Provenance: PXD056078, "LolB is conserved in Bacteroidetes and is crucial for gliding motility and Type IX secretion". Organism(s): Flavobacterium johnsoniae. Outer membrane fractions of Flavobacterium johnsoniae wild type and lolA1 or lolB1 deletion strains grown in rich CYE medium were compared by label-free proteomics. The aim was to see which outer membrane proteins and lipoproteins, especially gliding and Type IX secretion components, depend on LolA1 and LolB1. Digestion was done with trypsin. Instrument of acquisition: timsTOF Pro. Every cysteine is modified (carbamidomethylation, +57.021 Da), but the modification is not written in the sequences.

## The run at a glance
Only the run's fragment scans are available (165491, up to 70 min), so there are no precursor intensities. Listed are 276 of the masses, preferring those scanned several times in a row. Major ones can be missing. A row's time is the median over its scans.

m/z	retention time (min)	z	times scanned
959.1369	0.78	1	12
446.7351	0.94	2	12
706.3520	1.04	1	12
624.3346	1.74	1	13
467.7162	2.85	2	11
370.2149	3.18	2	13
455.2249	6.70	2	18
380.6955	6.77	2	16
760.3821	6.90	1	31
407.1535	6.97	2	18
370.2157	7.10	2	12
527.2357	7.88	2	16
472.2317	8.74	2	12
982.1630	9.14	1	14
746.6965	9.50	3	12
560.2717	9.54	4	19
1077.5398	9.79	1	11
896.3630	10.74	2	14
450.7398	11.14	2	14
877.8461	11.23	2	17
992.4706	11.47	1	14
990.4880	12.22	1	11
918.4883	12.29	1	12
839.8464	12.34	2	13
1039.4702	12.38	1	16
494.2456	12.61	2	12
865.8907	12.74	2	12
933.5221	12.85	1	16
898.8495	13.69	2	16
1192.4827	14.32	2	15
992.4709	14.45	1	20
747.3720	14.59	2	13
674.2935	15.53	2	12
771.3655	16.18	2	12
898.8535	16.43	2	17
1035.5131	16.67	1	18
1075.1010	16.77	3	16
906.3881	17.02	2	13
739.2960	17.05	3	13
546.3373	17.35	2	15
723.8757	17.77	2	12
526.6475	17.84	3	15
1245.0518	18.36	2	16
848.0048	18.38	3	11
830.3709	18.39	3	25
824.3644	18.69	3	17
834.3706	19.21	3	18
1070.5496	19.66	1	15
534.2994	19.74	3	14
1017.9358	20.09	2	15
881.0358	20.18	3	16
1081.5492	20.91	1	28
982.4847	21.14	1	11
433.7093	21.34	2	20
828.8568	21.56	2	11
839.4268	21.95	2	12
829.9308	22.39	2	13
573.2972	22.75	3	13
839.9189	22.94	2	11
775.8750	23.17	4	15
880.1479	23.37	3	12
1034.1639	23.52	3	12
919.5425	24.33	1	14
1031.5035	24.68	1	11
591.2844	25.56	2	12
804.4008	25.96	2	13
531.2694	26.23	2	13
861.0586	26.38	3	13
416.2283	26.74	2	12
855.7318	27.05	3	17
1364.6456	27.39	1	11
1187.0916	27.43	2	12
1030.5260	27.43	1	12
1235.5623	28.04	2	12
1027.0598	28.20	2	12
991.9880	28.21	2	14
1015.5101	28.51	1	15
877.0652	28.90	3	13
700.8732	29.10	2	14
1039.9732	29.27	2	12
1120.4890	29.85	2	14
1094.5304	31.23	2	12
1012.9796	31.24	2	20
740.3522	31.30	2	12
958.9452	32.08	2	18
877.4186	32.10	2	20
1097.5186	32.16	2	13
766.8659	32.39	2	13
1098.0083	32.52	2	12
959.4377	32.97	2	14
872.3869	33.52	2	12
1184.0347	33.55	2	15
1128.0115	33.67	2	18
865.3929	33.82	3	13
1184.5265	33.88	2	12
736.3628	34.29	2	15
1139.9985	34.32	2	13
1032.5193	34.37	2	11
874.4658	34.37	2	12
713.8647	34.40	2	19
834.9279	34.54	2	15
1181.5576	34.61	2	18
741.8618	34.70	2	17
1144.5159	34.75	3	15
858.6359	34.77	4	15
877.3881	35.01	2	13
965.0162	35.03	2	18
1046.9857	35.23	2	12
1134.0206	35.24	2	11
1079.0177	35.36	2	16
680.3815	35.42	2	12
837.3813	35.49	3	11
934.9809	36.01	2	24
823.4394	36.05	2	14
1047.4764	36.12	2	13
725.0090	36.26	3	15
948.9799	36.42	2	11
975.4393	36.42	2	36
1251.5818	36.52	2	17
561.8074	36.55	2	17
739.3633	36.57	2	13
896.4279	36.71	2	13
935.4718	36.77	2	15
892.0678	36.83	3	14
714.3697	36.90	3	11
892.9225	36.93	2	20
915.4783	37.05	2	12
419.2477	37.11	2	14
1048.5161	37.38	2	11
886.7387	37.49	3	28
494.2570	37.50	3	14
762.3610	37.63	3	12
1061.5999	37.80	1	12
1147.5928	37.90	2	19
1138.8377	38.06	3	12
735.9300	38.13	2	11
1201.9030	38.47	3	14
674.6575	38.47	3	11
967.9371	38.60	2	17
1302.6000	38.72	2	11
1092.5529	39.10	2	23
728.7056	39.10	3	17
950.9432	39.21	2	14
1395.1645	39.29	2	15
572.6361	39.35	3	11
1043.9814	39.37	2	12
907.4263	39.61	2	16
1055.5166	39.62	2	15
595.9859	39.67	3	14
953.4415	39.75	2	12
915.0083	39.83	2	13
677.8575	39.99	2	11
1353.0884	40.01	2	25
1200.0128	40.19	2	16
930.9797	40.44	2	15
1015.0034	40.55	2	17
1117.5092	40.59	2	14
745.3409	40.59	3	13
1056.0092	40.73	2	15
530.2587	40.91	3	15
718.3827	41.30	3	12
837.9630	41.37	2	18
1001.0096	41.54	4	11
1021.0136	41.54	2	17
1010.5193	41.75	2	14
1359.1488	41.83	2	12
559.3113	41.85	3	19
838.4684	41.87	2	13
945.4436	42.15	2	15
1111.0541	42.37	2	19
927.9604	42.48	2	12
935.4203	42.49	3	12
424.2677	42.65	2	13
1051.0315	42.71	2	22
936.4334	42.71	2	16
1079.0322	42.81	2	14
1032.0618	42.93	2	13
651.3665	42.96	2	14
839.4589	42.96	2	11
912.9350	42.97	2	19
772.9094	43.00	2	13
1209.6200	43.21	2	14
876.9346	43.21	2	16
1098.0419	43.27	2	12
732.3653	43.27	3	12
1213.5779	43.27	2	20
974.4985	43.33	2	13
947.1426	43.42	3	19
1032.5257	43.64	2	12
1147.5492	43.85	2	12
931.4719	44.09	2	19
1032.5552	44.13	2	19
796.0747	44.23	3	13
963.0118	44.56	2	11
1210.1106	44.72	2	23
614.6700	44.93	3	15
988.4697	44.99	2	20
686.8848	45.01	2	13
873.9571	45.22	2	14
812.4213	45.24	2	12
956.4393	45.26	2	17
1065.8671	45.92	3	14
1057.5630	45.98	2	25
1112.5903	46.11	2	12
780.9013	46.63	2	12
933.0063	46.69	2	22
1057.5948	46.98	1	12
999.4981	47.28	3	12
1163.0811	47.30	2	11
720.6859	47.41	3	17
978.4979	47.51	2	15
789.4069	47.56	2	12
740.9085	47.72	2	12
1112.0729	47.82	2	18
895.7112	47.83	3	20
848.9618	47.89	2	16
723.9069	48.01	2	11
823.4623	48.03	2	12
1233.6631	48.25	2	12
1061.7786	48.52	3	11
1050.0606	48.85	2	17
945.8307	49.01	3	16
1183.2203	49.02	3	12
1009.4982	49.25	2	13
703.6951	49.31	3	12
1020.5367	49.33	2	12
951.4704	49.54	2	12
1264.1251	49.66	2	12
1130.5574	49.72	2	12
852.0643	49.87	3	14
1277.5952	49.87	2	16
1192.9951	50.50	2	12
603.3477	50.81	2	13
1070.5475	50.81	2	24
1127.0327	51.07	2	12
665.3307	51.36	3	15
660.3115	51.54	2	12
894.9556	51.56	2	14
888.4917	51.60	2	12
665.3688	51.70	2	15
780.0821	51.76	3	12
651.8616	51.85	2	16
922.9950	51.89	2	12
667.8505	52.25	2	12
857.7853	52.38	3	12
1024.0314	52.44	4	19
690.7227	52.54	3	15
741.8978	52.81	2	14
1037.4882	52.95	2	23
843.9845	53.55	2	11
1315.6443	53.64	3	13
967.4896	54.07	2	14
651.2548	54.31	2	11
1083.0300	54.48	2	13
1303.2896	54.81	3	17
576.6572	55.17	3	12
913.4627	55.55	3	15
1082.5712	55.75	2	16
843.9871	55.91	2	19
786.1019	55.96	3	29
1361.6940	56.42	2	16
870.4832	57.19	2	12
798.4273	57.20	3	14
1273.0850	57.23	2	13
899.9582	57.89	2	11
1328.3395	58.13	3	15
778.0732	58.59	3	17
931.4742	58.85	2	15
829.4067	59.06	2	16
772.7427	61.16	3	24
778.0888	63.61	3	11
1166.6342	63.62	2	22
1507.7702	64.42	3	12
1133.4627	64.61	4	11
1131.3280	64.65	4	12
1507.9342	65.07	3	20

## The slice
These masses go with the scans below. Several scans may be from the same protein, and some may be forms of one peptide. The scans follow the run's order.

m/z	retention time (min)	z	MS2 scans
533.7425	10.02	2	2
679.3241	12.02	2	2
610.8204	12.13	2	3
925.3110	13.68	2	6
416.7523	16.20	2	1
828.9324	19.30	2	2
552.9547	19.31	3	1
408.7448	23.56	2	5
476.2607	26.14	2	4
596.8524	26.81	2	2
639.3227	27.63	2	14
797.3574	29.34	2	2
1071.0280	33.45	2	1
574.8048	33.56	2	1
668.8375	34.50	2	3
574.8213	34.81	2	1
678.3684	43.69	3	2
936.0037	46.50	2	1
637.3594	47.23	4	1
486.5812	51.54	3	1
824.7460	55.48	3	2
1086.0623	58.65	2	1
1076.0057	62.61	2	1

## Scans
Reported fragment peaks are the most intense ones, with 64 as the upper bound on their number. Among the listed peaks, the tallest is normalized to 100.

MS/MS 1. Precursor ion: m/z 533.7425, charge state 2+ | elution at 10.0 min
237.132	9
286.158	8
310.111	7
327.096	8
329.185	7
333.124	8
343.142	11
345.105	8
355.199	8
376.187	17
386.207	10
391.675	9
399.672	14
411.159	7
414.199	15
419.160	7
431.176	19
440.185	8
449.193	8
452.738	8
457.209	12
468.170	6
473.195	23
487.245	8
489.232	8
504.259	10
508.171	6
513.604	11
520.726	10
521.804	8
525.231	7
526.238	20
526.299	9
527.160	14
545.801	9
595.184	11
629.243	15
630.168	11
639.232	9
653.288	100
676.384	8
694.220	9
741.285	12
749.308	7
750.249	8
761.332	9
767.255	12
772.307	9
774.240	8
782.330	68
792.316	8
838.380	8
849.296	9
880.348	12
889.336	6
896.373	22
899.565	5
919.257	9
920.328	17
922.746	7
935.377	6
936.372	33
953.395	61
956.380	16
Fragment assignments: y5 (653.288), y6 (782.330), y7 (896.373), y8 (953.395), b4 (414.199), y4-NH3 (473.195), y8-H2O (935.377), y8-NH3 (936.372), prec-NH3 2+ (525.231)
Match: LGNEYNDNK [firm]
From: Outer membrane efflux protein (Fjoh_4293, A5FBX4)

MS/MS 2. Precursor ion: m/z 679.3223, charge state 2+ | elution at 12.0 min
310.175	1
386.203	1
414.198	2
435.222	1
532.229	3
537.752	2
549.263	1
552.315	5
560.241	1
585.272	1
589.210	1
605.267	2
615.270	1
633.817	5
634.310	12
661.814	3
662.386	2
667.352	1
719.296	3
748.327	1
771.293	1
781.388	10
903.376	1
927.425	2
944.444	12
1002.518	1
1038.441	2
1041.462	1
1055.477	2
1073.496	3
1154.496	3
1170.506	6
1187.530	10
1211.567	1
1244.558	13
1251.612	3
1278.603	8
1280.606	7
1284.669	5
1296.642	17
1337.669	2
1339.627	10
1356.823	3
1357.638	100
Compared with scan 1, this peptide measures about 291.16 Da heavier. Recurring here: scan 1's b4. Shifted by that mass: that scan's y5 to 944.444 (y7 here), y6 to 1073.496 (y8 here), y7 to 1187.530 (y9 here), y8 to 1244.558 (y10 here).
Fragment assignments: y2 (310.175), y4 (552.315), y5 (667.352), y6 (781.388), y7 (944.444), y8 (1073.496), y9 (1187.530), y10 (1244.558), b4 (414.198), y7-NH3 (927.425), y8-H2O (1055.477), y9-NH3 (1170.506), y9-H2O 2+ (585.272), b5-NH3 (560.241), a4 (386.203), prec (1357.638)
Match: LGNEYNDNKYK [firm]
From: Outer membrane efflux protein (Fjoh_4293, A5FBX4)

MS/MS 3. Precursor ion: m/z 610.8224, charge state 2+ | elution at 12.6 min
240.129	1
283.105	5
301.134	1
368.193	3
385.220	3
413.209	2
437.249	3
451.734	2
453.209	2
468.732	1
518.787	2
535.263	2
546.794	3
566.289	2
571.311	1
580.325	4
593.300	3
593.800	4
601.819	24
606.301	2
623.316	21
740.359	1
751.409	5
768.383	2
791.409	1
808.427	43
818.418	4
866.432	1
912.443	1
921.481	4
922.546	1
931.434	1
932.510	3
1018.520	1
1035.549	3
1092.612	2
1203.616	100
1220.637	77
Fragment assignments: y3 (437.249), y4 (566.289), y5 (623.316), y6 (751.409), y7 (808.427), y9 (1035.549), y10 2+ (546.794), b4 (413.209), y7-NH3 (791.409), y9-NH3 (1018.520), b3-NH3 (283.105), b5-NH3 (453.209), b6-H2O (580.325), a4 (385.220), prec-H2O 2+ (601.819), prec (1220.637)
Match: QGNIGKGEYVR [firm]
From: Outer membrane efflux protein (Fjoh_4293, A5FBX4)

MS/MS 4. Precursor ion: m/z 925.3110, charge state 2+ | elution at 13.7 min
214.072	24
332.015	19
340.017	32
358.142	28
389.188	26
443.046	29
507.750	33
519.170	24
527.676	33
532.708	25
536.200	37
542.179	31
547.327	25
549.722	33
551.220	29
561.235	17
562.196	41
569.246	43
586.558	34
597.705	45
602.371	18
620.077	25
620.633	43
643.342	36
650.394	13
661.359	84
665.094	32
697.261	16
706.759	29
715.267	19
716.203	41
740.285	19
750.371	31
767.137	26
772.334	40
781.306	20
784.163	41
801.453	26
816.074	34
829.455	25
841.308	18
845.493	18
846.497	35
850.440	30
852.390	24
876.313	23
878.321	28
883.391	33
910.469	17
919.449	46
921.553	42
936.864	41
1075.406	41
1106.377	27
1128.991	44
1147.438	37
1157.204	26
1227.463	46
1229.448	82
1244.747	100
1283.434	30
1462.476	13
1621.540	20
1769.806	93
Fragment assignments: none made
Match: unassigned

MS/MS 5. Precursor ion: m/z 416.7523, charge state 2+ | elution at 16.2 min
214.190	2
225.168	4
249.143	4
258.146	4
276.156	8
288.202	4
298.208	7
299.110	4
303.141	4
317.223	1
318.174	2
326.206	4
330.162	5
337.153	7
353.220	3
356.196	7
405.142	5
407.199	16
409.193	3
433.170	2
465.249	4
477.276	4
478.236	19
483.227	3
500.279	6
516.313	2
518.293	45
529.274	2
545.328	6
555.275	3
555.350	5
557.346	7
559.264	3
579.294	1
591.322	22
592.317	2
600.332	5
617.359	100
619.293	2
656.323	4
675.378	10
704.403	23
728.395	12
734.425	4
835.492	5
Fragment assignments: y2 (276.156), y3 (407.199), y4 (478.236), y5 (591.322), y6 (704.403), b5 (557.346), y2-H2O (258.146), a2 (214.190)
Match: KLIAMEK [firm]
From: Outer membrane efflux protein (Fjoh_4293, A5FBX4)

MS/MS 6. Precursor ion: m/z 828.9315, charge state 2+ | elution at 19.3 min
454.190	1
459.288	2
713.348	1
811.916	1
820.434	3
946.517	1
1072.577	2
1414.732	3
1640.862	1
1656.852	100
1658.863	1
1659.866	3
Fragment assignments: y4 (459.288), y9 (1072.577), y12 (1414.732), b6 (713.348), b4-H2O (454.190), prec-NH3 2+ (820.434), prec (1656.852)
Match: EINDLQKENNALQK [good]
From: Outer membrane efflux protein (Fjoh_4293, A5FBX4)

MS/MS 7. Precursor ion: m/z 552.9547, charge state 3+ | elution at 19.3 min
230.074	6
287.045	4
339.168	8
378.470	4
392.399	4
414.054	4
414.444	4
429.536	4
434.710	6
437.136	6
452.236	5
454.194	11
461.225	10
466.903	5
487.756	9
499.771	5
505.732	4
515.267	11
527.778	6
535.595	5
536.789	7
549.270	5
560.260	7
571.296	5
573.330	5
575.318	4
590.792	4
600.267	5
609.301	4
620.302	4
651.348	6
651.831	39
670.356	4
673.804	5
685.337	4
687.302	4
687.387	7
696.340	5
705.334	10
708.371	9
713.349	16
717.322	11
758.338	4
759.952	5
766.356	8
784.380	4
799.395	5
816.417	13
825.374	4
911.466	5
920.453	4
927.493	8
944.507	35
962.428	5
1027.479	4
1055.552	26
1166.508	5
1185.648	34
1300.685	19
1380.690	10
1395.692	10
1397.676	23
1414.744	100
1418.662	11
Fragment assignments: y5 (573.330), y6 (687.387), y7 (816.417), y8 (944.507), y9 2+ (536.789), y10 (1185.648), y11 (1300.685), y12 (1414.744), b6 (713.349), y6-NH3 (670.356), y7-NH3 (799.395), y8-NH3 (927.493), y9-NH3 (1055.552), y9-H2O 2+ (527.778), y12-NH3 (1397.676), b3-H2O (339.168), b4-H2O (454.194), b10-H2O 2+ (590.792), int. ND (230.074)
Match: EINDLQKENNALQK [firm]
From: Outer membrane efflux protein (Fjoh_4293, A5FBX4)

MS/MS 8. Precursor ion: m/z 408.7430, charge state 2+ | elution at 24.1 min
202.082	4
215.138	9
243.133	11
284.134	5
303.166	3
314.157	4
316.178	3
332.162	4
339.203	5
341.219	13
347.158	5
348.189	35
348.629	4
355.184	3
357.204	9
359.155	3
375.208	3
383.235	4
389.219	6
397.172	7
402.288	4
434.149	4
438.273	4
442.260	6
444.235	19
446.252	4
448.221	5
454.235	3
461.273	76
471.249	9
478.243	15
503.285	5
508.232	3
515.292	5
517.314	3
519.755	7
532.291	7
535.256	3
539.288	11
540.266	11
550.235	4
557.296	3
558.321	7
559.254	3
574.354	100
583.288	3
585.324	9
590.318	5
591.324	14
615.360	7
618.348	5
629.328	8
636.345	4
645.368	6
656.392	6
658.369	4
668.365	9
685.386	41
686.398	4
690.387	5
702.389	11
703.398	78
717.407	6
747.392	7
Fragment assignments: none made
Match: no reliable match

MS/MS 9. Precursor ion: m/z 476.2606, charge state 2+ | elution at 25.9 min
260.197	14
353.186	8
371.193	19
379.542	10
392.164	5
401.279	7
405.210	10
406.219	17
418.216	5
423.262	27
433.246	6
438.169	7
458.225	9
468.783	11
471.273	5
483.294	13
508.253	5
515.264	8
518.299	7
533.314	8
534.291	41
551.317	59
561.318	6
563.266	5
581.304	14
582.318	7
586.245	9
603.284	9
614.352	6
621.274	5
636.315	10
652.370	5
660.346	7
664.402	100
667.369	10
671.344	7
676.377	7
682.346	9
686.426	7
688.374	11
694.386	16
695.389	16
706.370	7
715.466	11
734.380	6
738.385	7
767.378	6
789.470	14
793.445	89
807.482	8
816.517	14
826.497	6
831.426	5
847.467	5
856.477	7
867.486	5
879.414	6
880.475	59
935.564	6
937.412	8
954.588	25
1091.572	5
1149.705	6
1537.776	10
Fragment assignments: y2 (260.197), y3 (423.262), y4 (551.317), y5 (664.402), y6 (793.445), y7 (880.475), y4-NH3 (534.291), int. ELQ (371.193), int. LQY (405.210), int. SELQ (458.225), int. LQYL (518.299)
Match: ASELQYLK [firm]
From: Outer membrane efflux protein (Fjoh_4293, A5FBX4)

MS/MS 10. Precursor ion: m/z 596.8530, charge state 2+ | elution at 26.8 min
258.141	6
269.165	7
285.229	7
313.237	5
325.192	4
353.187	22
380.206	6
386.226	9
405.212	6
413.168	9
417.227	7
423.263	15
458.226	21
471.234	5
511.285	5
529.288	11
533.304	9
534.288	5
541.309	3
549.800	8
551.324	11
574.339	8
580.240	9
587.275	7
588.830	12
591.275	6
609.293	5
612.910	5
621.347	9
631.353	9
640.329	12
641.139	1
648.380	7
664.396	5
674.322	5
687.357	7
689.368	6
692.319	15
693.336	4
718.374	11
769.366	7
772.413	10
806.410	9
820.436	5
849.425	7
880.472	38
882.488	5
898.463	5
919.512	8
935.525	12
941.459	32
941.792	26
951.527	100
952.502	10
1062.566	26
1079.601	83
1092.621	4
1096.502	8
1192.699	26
Compared with scan 9, the neutral mass is about 241.18 Da heavier. Recurring here: that scan's y3, y4, y5 and y7.
Fragment assignments: y3 (423.263), y4 (551.324), y5 (664.396), y7 (880.472), y8 (951.527), y9 (1079.601), b5 (529.288), y4-H2O (533.304), y4-NH3 (534.288), y9-NH3 (1062.566), b5-H2O (511.285), a3 (285.229), int. LQY (405.212)
Match: LKASELQYLK [firm]
From: Outer membrane efflux protein (Fjoh_4293, A5FBX4)

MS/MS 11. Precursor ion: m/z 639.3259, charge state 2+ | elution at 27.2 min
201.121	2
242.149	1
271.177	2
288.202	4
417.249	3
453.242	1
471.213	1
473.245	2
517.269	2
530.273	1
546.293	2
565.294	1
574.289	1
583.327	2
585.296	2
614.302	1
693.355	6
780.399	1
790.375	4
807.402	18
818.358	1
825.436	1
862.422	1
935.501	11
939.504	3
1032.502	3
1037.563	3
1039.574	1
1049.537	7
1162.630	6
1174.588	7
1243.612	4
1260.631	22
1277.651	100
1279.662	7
Fragment assignments: y2 (288.202), y3 (417.249), y4 (546.293), y5 (693.355), y6 (807.402), y7 (935.501), y8 (1049.537), y9 (1162.630), b5 (585.296), y2-NH3 (271.177), y6-NH3 (790.375), y8-NH3 (1032.502), b4-H2O (453.242), a2 (201.121), prec (1277.651)
Match: DLNKNFEELR [firm]
From: Outer membrane efflux protein (Fjoh_4293, A5FBX4)

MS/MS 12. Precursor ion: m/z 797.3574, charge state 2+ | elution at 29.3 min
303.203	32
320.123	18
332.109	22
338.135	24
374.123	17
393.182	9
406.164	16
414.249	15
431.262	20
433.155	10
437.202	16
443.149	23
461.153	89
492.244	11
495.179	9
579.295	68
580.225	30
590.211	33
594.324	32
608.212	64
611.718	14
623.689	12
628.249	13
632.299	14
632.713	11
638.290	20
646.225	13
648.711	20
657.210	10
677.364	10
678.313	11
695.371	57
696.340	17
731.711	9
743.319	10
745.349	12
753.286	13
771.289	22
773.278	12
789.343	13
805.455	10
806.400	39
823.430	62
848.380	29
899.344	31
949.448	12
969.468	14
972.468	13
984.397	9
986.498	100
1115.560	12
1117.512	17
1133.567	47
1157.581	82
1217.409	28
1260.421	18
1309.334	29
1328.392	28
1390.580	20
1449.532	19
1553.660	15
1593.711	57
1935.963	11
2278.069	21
Fragment assignments: y3 (303.203), y4 (431.262), y5 (594.324), y6 (695.371), y7 (823.430), y8 (986.498), y9 (1133.567), y11 2+ (696.340), b3 (332.109), b4 (461.153), b5 (608.212), b6 (771.289), b7 (899.344), b11 (1390.580), y6-H2O (677.364), y7-NH3 (806.400), y8-NH3 (969.468), y9-H2O (1115.560), b4-H2O (443.149), b5-H2O (590.211), b6-H2O (753.286), a4 (433.155), a5 (580.225), prec (1593.711), int. DEE (374.123), int. EEF (406.164), int. TYQV (492.244)
Match: SDEEFYQTYQVGK [firm]
From: TM2 domain-containing protein (SAMN05444388_10827, A0A1M5R605)
Likely interfering peptide: SSYVPLVANDSAENK (2+), giving b3 (338.135), b4 (437.202), y8 (848.380), y11 (1157.581)

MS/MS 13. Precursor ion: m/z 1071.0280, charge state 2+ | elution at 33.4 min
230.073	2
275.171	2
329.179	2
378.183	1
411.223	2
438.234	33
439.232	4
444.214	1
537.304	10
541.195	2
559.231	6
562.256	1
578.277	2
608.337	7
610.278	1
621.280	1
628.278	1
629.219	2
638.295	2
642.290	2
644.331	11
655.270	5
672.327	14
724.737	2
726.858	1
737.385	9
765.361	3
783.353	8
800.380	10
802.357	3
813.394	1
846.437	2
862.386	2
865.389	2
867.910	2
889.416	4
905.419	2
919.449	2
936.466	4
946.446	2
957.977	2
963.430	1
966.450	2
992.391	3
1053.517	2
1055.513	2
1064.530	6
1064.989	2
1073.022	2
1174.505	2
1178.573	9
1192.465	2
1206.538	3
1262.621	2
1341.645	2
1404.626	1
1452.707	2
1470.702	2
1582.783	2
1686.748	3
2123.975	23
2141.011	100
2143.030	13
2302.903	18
Fragment assignments: y2 (275.171), y3 (438.234), y4 (537.304), y5 (608.337), y6 (737.385), y8 (936.466), y9 (1064.530), y10 (1178.573), y11 (1341.645), y13 (1582.783), b2 (230.073), b4 (444.214), b5 (559.231), b6 (672.327), b7 (800.380), b8 (963.430), b12 (1404.626), y8-NH3 (919.449), b7-NH3 (783.353), b15-NH3 (1686.748), prec (2141.011), int. NLT (329.179)
Match: DNLTDLQYNQAQEAVYQK [good]
From: Outer membrane efflux protein (Fjoh_4293, A5FBX4)

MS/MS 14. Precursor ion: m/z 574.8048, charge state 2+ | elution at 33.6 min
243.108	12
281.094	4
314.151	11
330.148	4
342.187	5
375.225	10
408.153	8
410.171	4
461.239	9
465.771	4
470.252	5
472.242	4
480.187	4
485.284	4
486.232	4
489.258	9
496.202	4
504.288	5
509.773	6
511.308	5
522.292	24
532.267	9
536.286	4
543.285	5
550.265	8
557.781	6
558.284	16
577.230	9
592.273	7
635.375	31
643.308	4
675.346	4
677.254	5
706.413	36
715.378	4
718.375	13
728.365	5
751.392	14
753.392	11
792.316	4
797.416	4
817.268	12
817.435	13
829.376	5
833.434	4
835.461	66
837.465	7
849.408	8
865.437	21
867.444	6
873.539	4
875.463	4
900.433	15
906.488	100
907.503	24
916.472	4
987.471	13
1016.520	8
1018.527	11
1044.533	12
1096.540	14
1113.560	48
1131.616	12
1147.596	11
Fragment assignments: y3 (375.225), y4 (522.292), y5 (635.375), y6 (706.413), y7 (835.461), y8 (906.488), b2 (243.108), b3 (314.151), y4-H2O (504.288), y7-H2O (817.435), int. EALF (461.239)
Match: NQAEALFLDK [firm]
From: Outer membrane efflux protein (Fjoh_4293, A5FBX4)

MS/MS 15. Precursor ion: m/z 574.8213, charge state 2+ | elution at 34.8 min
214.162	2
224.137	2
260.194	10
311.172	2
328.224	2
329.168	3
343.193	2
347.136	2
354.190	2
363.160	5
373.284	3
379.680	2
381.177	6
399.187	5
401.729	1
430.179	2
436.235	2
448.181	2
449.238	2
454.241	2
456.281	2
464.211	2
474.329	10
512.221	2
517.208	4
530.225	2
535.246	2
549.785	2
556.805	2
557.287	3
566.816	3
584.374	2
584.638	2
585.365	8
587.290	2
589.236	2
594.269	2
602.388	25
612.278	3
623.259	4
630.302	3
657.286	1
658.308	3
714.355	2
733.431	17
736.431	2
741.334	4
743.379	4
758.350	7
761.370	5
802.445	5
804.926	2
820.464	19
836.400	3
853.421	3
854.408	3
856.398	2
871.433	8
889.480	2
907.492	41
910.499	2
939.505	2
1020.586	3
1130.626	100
Fragment assignments: y2 (260.194), y3 (373.284), y4 (474.329), y5 (602.388), y6 (733.431), y7 (820.464), y8 (907.492), y8 2+ (454.241), y9 (1020.586), y5-H2O (584.374), y5-NH3 (585.365), y7-H2O (802.445), y7-H2O 2+ (401.729), y8-H2O (889.480), b2-H2O (224.137), b3-H2O (311.172), b4-NH3 (399.187), b5-NH3 (530.225), b7-H2O (758.350), b8-H2O (871.433), int. TLL (328.224), int. SMQ (347.136), int. QTLL (456.281)
Match: QLSSMQTLLK [firm]
From: Outer membrane efflux protein (Fjoh_4293, A5FBX4)

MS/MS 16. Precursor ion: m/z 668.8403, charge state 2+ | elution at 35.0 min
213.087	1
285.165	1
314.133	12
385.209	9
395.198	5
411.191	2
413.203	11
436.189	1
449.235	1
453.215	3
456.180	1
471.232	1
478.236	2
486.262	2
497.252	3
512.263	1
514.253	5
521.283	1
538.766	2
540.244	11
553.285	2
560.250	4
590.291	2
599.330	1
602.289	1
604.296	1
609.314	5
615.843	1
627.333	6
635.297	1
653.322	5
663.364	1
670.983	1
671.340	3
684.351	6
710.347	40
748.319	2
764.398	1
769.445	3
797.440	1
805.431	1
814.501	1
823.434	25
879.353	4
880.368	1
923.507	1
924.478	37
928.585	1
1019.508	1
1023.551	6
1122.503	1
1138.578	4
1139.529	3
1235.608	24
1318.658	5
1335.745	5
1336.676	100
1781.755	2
Fragment assignments: y3 (453.215), y4 (540.244), y5 (653.322), y6 (710.347), y7 (823.434), y8 (924.478), y9 (1023.551), y10 (1138.578), y11 (1235.608), b3 (314.133), b4 (413.203), b5 (514.253), b6 (627.333), b7 (684.351), b8 (797.440), y3-NH3 (436.189), y7-H2O (805.431), b4-H2O (395.198), b6-H2O (609.314), a4 (385.209), a8 (769.445), prec (1336.676), int. PD (213.087)
Match: TPDVTLGISYDR [firm]
From: Outer membrane efflux protein (Fjoh_4293, A5FBX4)

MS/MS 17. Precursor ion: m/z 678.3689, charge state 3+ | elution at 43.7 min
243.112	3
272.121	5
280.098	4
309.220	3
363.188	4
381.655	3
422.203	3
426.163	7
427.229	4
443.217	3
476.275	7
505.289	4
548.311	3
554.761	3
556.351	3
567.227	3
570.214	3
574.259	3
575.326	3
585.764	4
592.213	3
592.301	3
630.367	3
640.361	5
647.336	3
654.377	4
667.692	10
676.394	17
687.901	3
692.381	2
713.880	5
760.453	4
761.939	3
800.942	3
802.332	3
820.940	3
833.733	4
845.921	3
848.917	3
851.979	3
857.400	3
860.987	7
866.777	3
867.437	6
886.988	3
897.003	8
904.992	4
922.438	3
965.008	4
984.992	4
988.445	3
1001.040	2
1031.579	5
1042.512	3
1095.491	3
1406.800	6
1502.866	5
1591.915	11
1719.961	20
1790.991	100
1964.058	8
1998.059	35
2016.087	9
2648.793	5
Against scan 14, this peptide measures about 884.49 Da heavier. Shared peaks include that scan's b2. Moved by the same mass: scan 14's y4 to 1406.800 (y12 here), y7 to 1719.961 (y15 here), y8 to 1790.991 (y16 here).
Fragment assignments: y3 (363.188), y4 (476.275), y6 (676.394), y11 2+ (630.367), y12 (1406.800), y13 2+ (760.453), y15 (1719.961), y16 (1790.991), y17 3+ (640.361), b2 (243.112), y13-NH3 (1502.866), y15-NH3 2+ (851.979), y16-H2O 2+ (886.988), b4-NH3 (426.163), b13-H2O 2+ (713.880)
Match: NQAEALFLDKNISLISEK [good]
From: Outer membrane efflux protein (Fjoh_4293, A5FBX4)

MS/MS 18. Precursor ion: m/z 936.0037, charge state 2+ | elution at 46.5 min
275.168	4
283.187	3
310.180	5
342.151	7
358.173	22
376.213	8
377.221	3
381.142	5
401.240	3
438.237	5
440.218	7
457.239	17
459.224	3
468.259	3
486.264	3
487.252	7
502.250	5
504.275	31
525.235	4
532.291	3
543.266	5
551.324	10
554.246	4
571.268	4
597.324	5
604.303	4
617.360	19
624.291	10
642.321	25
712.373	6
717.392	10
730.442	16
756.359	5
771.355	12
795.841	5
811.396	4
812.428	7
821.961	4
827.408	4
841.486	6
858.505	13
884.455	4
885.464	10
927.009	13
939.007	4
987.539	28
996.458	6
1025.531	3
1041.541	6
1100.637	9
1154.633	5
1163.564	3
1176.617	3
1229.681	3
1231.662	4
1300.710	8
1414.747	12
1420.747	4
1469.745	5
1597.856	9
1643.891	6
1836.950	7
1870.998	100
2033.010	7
Fragment assignments: y3 (275.168), y4 (376.213), y5 (504.275), y6 (617.360), y7 (730.442), y8 (858.505), y9 (987.539), y10 (1100.637), y11 (1229.681), y12 (1300.710), y13 (1414.747), y16 2+ (885.464), b3 (358.173), b4 (457.239), b6 (642.321), b7 (771.355), b8 (884.455), y5-H2O (486.264), y5-NH3 (487.252), y8-NH3 (841.486), y15-H2O 2+ (812.428), b4-NH3 (440.218), b5-NH3 (554.246), b9-NH3 (996.458), prec-H2O 2+ (927.009)
Match: TQQVNAELEQLIQTAGK [firm]
From: Outer membrane efflux protein (Fjoh_4293, A5FBX4)

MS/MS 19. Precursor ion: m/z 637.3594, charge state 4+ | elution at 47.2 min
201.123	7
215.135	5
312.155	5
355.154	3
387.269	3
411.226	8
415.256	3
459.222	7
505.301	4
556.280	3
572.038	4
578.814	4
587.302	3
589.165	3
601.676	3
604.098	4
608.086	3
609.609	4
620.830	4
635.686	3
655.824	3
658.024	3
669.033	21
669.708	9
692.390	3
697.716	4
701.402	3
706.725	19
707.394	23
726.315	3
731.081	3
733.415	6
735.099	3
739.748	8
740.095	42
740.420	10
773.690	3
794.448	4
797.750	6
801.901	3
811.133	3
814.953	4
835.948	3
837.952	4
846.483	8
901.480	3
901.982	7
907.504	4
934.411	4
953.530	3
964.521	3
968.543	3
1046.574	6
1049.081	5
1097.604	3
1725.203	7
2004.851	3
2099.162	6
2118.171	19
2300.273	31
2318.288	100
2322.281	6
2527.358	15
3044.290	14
Fragment assignments: none made
Match: no peptide assigned

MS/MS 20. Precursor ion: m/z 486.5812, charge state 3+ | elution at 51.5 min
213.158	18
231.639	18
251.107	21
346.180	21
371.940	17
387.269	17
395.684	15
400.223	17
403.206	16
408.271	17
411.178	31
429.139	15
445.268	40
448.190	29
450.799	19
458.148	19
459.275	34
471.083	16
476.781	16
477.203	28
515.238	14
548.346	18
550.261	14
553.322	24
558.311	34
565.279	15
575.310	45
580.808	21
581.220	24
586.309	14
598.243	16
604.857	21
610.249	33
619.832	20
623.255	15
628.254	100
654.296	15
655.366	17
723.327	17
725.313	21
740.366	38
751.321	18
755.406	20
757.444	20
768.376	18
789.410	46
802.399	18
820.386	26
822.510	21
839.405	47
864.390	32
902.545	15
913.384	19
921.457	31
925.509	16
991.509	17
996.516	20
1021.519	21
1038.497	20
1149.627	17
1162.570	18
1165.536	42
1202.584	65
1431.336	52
Fragment assignments: none made
Match: none found

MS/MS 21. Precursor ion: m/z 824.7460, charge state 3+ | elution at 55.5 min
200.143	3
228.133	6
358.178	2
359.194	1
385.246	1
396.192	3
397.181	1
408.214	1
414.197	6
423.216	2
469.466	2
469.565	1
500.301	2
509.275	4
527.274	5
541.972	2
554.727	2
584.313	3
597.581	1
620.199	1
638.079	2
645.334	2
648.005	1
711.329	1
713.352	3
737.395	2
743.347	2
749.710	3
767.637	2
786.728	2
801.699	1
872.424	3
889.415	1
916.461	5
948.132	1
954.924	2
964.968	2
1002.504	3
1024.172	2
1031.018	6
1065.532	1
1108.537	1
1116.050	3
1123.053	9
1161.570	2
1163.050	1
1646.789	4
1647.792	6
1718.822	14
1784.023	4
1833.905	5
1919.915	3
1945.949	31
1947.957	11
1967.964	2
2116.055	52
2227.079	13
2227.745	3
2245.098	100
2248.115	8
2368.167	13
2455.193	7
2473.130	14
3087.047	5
Fragment assignments: y7 (889.415), y8 (1002.504), y14 (1647.792), y15 (1718.822), y16 2+ (916.461), y17 (1945.949), y19 (2116.055), y20 (2245.098), y20 2+ (1123.053), y21 3+ (786.728), b2 (228.133), b4 (414.197), b5 (527.274), y6-NH3 (743.347), y17-NH3 2+ (964.968), y20-H2O (2227.079), b4-H2O (396.192), b5-H2O (509.275), b7-NH3 (737.395), a2 (200.143)
Match: NIEGINLANLMESAIENRPDMK [good]
From: Outer membrane efflux protein (Fjoh_4293, A5FBX4)

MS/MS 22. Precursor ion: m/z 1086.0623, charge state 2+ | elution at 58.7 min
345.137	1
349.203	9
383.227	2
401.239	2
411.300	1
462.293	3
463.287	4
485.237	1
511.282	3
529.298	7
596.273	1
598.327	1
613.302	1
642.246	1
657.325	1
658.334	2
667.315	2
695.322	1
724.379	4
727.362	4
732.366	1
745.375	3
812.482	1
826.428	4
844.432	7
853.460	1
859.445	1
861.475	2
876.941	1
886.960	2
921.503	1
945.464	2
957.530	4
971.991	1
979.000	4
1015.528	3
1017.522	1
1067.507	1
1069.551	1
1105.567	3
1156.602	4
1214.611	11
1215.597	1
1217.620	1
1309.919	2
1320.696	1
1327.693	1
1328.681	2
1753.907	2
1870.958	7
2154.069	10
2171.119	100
Fragment assignments: y3 (349.203), y4 (462.293), y6 (724.379), y8 (1015.528), y10 (1214.611), y11 (1327.693), y17 2+ (979.000), b4 (401.239), b5 (529.298), b7 (745.375), b8 (844.432), b9 (957.530), b11 (1156.602), y15-H2O 2+ (876.941), b4-H2O (383.227), b5-H2O (511.282), b6-H2O (598.327), b7-H2O (727.362), b8-H2O (826.428), prec (2171.119)
Match: TLSVQSEVLQAYQDFITTK [firm]
From: Outer membrane efflux protein (Fjoh_4293, A5FBX4)

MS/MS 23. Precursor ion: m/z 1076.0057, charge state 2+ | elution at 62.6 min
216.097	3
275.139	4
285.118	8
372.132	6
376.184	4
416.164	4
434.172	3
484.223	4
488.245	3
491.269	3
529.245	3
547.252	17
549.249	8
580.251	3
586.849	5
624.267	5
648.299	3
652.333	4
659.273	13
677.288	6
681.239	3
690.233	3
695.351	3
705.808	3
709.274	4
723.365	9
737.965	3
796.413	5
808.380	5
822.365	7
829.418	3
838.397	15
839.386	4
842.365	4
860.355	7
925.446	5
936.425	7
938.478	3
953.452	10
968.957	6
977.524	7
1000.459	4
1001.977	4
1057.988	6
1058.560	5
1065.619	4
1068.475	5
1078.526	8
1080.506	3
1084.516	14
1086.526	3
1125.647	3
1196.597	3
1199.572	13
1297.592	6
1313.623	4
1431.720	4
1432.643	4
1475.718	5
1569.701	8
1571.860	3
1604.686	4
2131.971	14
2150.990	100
Fragment assignments: y3 (376.184), y5 (652.333), y6 (723.365), y7 (838.397), y9 (1084.516), y10 (1199.572), y12 (1475.718), b2 (216.097), b4 (434.172), b5 (547.252), b11 (1313.623), y11-NH3 2+ (648.299), b3-H2O (285.118), b4-H2O (416.164), b5-H2O (529.245), b6-NH3 (659.273), a3 (275.139), prec (2150.990)
Match: NTSMLEYLDFVDAYLDNK [firm]
From: Outer membrane efflux protein (Fjoh_4293, A5FBX4)

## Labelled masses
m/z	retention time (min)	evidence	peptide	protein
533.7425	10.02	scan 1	LGNEYNDNK	Outer membrane efflux protein (A5FBX4)
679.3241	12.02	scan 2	LGNEYNDNKYK	Outer membrane efflux protein (A5FBX4)
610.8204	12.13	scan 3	QGNIGKGEYVR	Outer membrane efflux protein (A5FBX4)
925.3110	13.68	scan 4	unknown	-
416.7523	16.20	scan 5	KLIAMEK	Outer membrane efflux protein (A5FBX4)
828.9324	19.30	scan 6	EINDLQKENNALQK	Outer membrane efflux protein (A5FBX4)
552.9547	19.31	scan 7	EINDLQKENNALQK	Outer membrane efflux protein (A5FBX4)
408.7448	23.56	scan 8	unknown	-
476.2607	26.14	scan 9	ASELQYLK	Outer membrane efflux protein (A5FBX4)
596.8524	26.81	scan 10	LKASELQYLK	Outer membrane efflux protein (A5FBX4)
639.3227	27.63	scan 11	DLNKNFEELR	Outer membrane efflux protein (A5FBX4)
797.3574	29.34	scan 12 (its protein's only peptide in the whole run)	SDEEFYQTYQVGK	TM2 domain-containing protein (A0A1M5R605) (rests on one peptide)
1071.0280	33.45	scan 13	DNLTDLQYNQAQEAVYQK	Outer membrane efflux protein (A5FBX4)
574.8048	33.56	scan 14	NQAEALFLDK	Outer membrane efflux protein (A5FBX4)
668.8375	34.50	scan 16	TPDVTLGISYDR	Outer membrane efflux protein (A5FBX4)
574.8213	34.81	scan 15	QLSSMQTLLK	Outer membrane efflux protein (A5FBX4)
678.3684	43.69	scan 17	NQAEALFLDKNISLISEK	Outer membrane efflux protein (A5FBX4)
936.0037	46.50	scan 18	TQQVNAELEQLIQTAGK	Outer membrane efflux protein (A5FBX4)
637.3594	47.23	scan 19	unknown	-
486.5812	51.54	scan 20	unknown	-
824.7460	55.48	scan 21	NIEGINLANLMESAIENRPDMK	Outer membrane efflux protein (A5FBX4)
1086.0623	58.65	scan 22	TLSVQSEVLQAYQDFITTK	Outer membrane efflux protein (A5FBX4)
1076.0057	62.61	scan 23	NTSMLEYLDFVDAYLDNK	Outer membrane efflux protein (A5FBX4)

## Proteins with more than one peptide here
- Scans 1, 2, 3, 5, 6, 7, 9, 10, 11, 13, 14, 15, 16, 17, 18, 21, 22 and 23: 17 peptides of Outer membrane efflux protein (Fjoh_4293, A5FBX4). These scans cover residues 16-33, 80-96, 99-105, 128-155, 163-197, 224-245, 249-259, 266-277, 322-340, 369-386 and 395-404 of its 412 residues.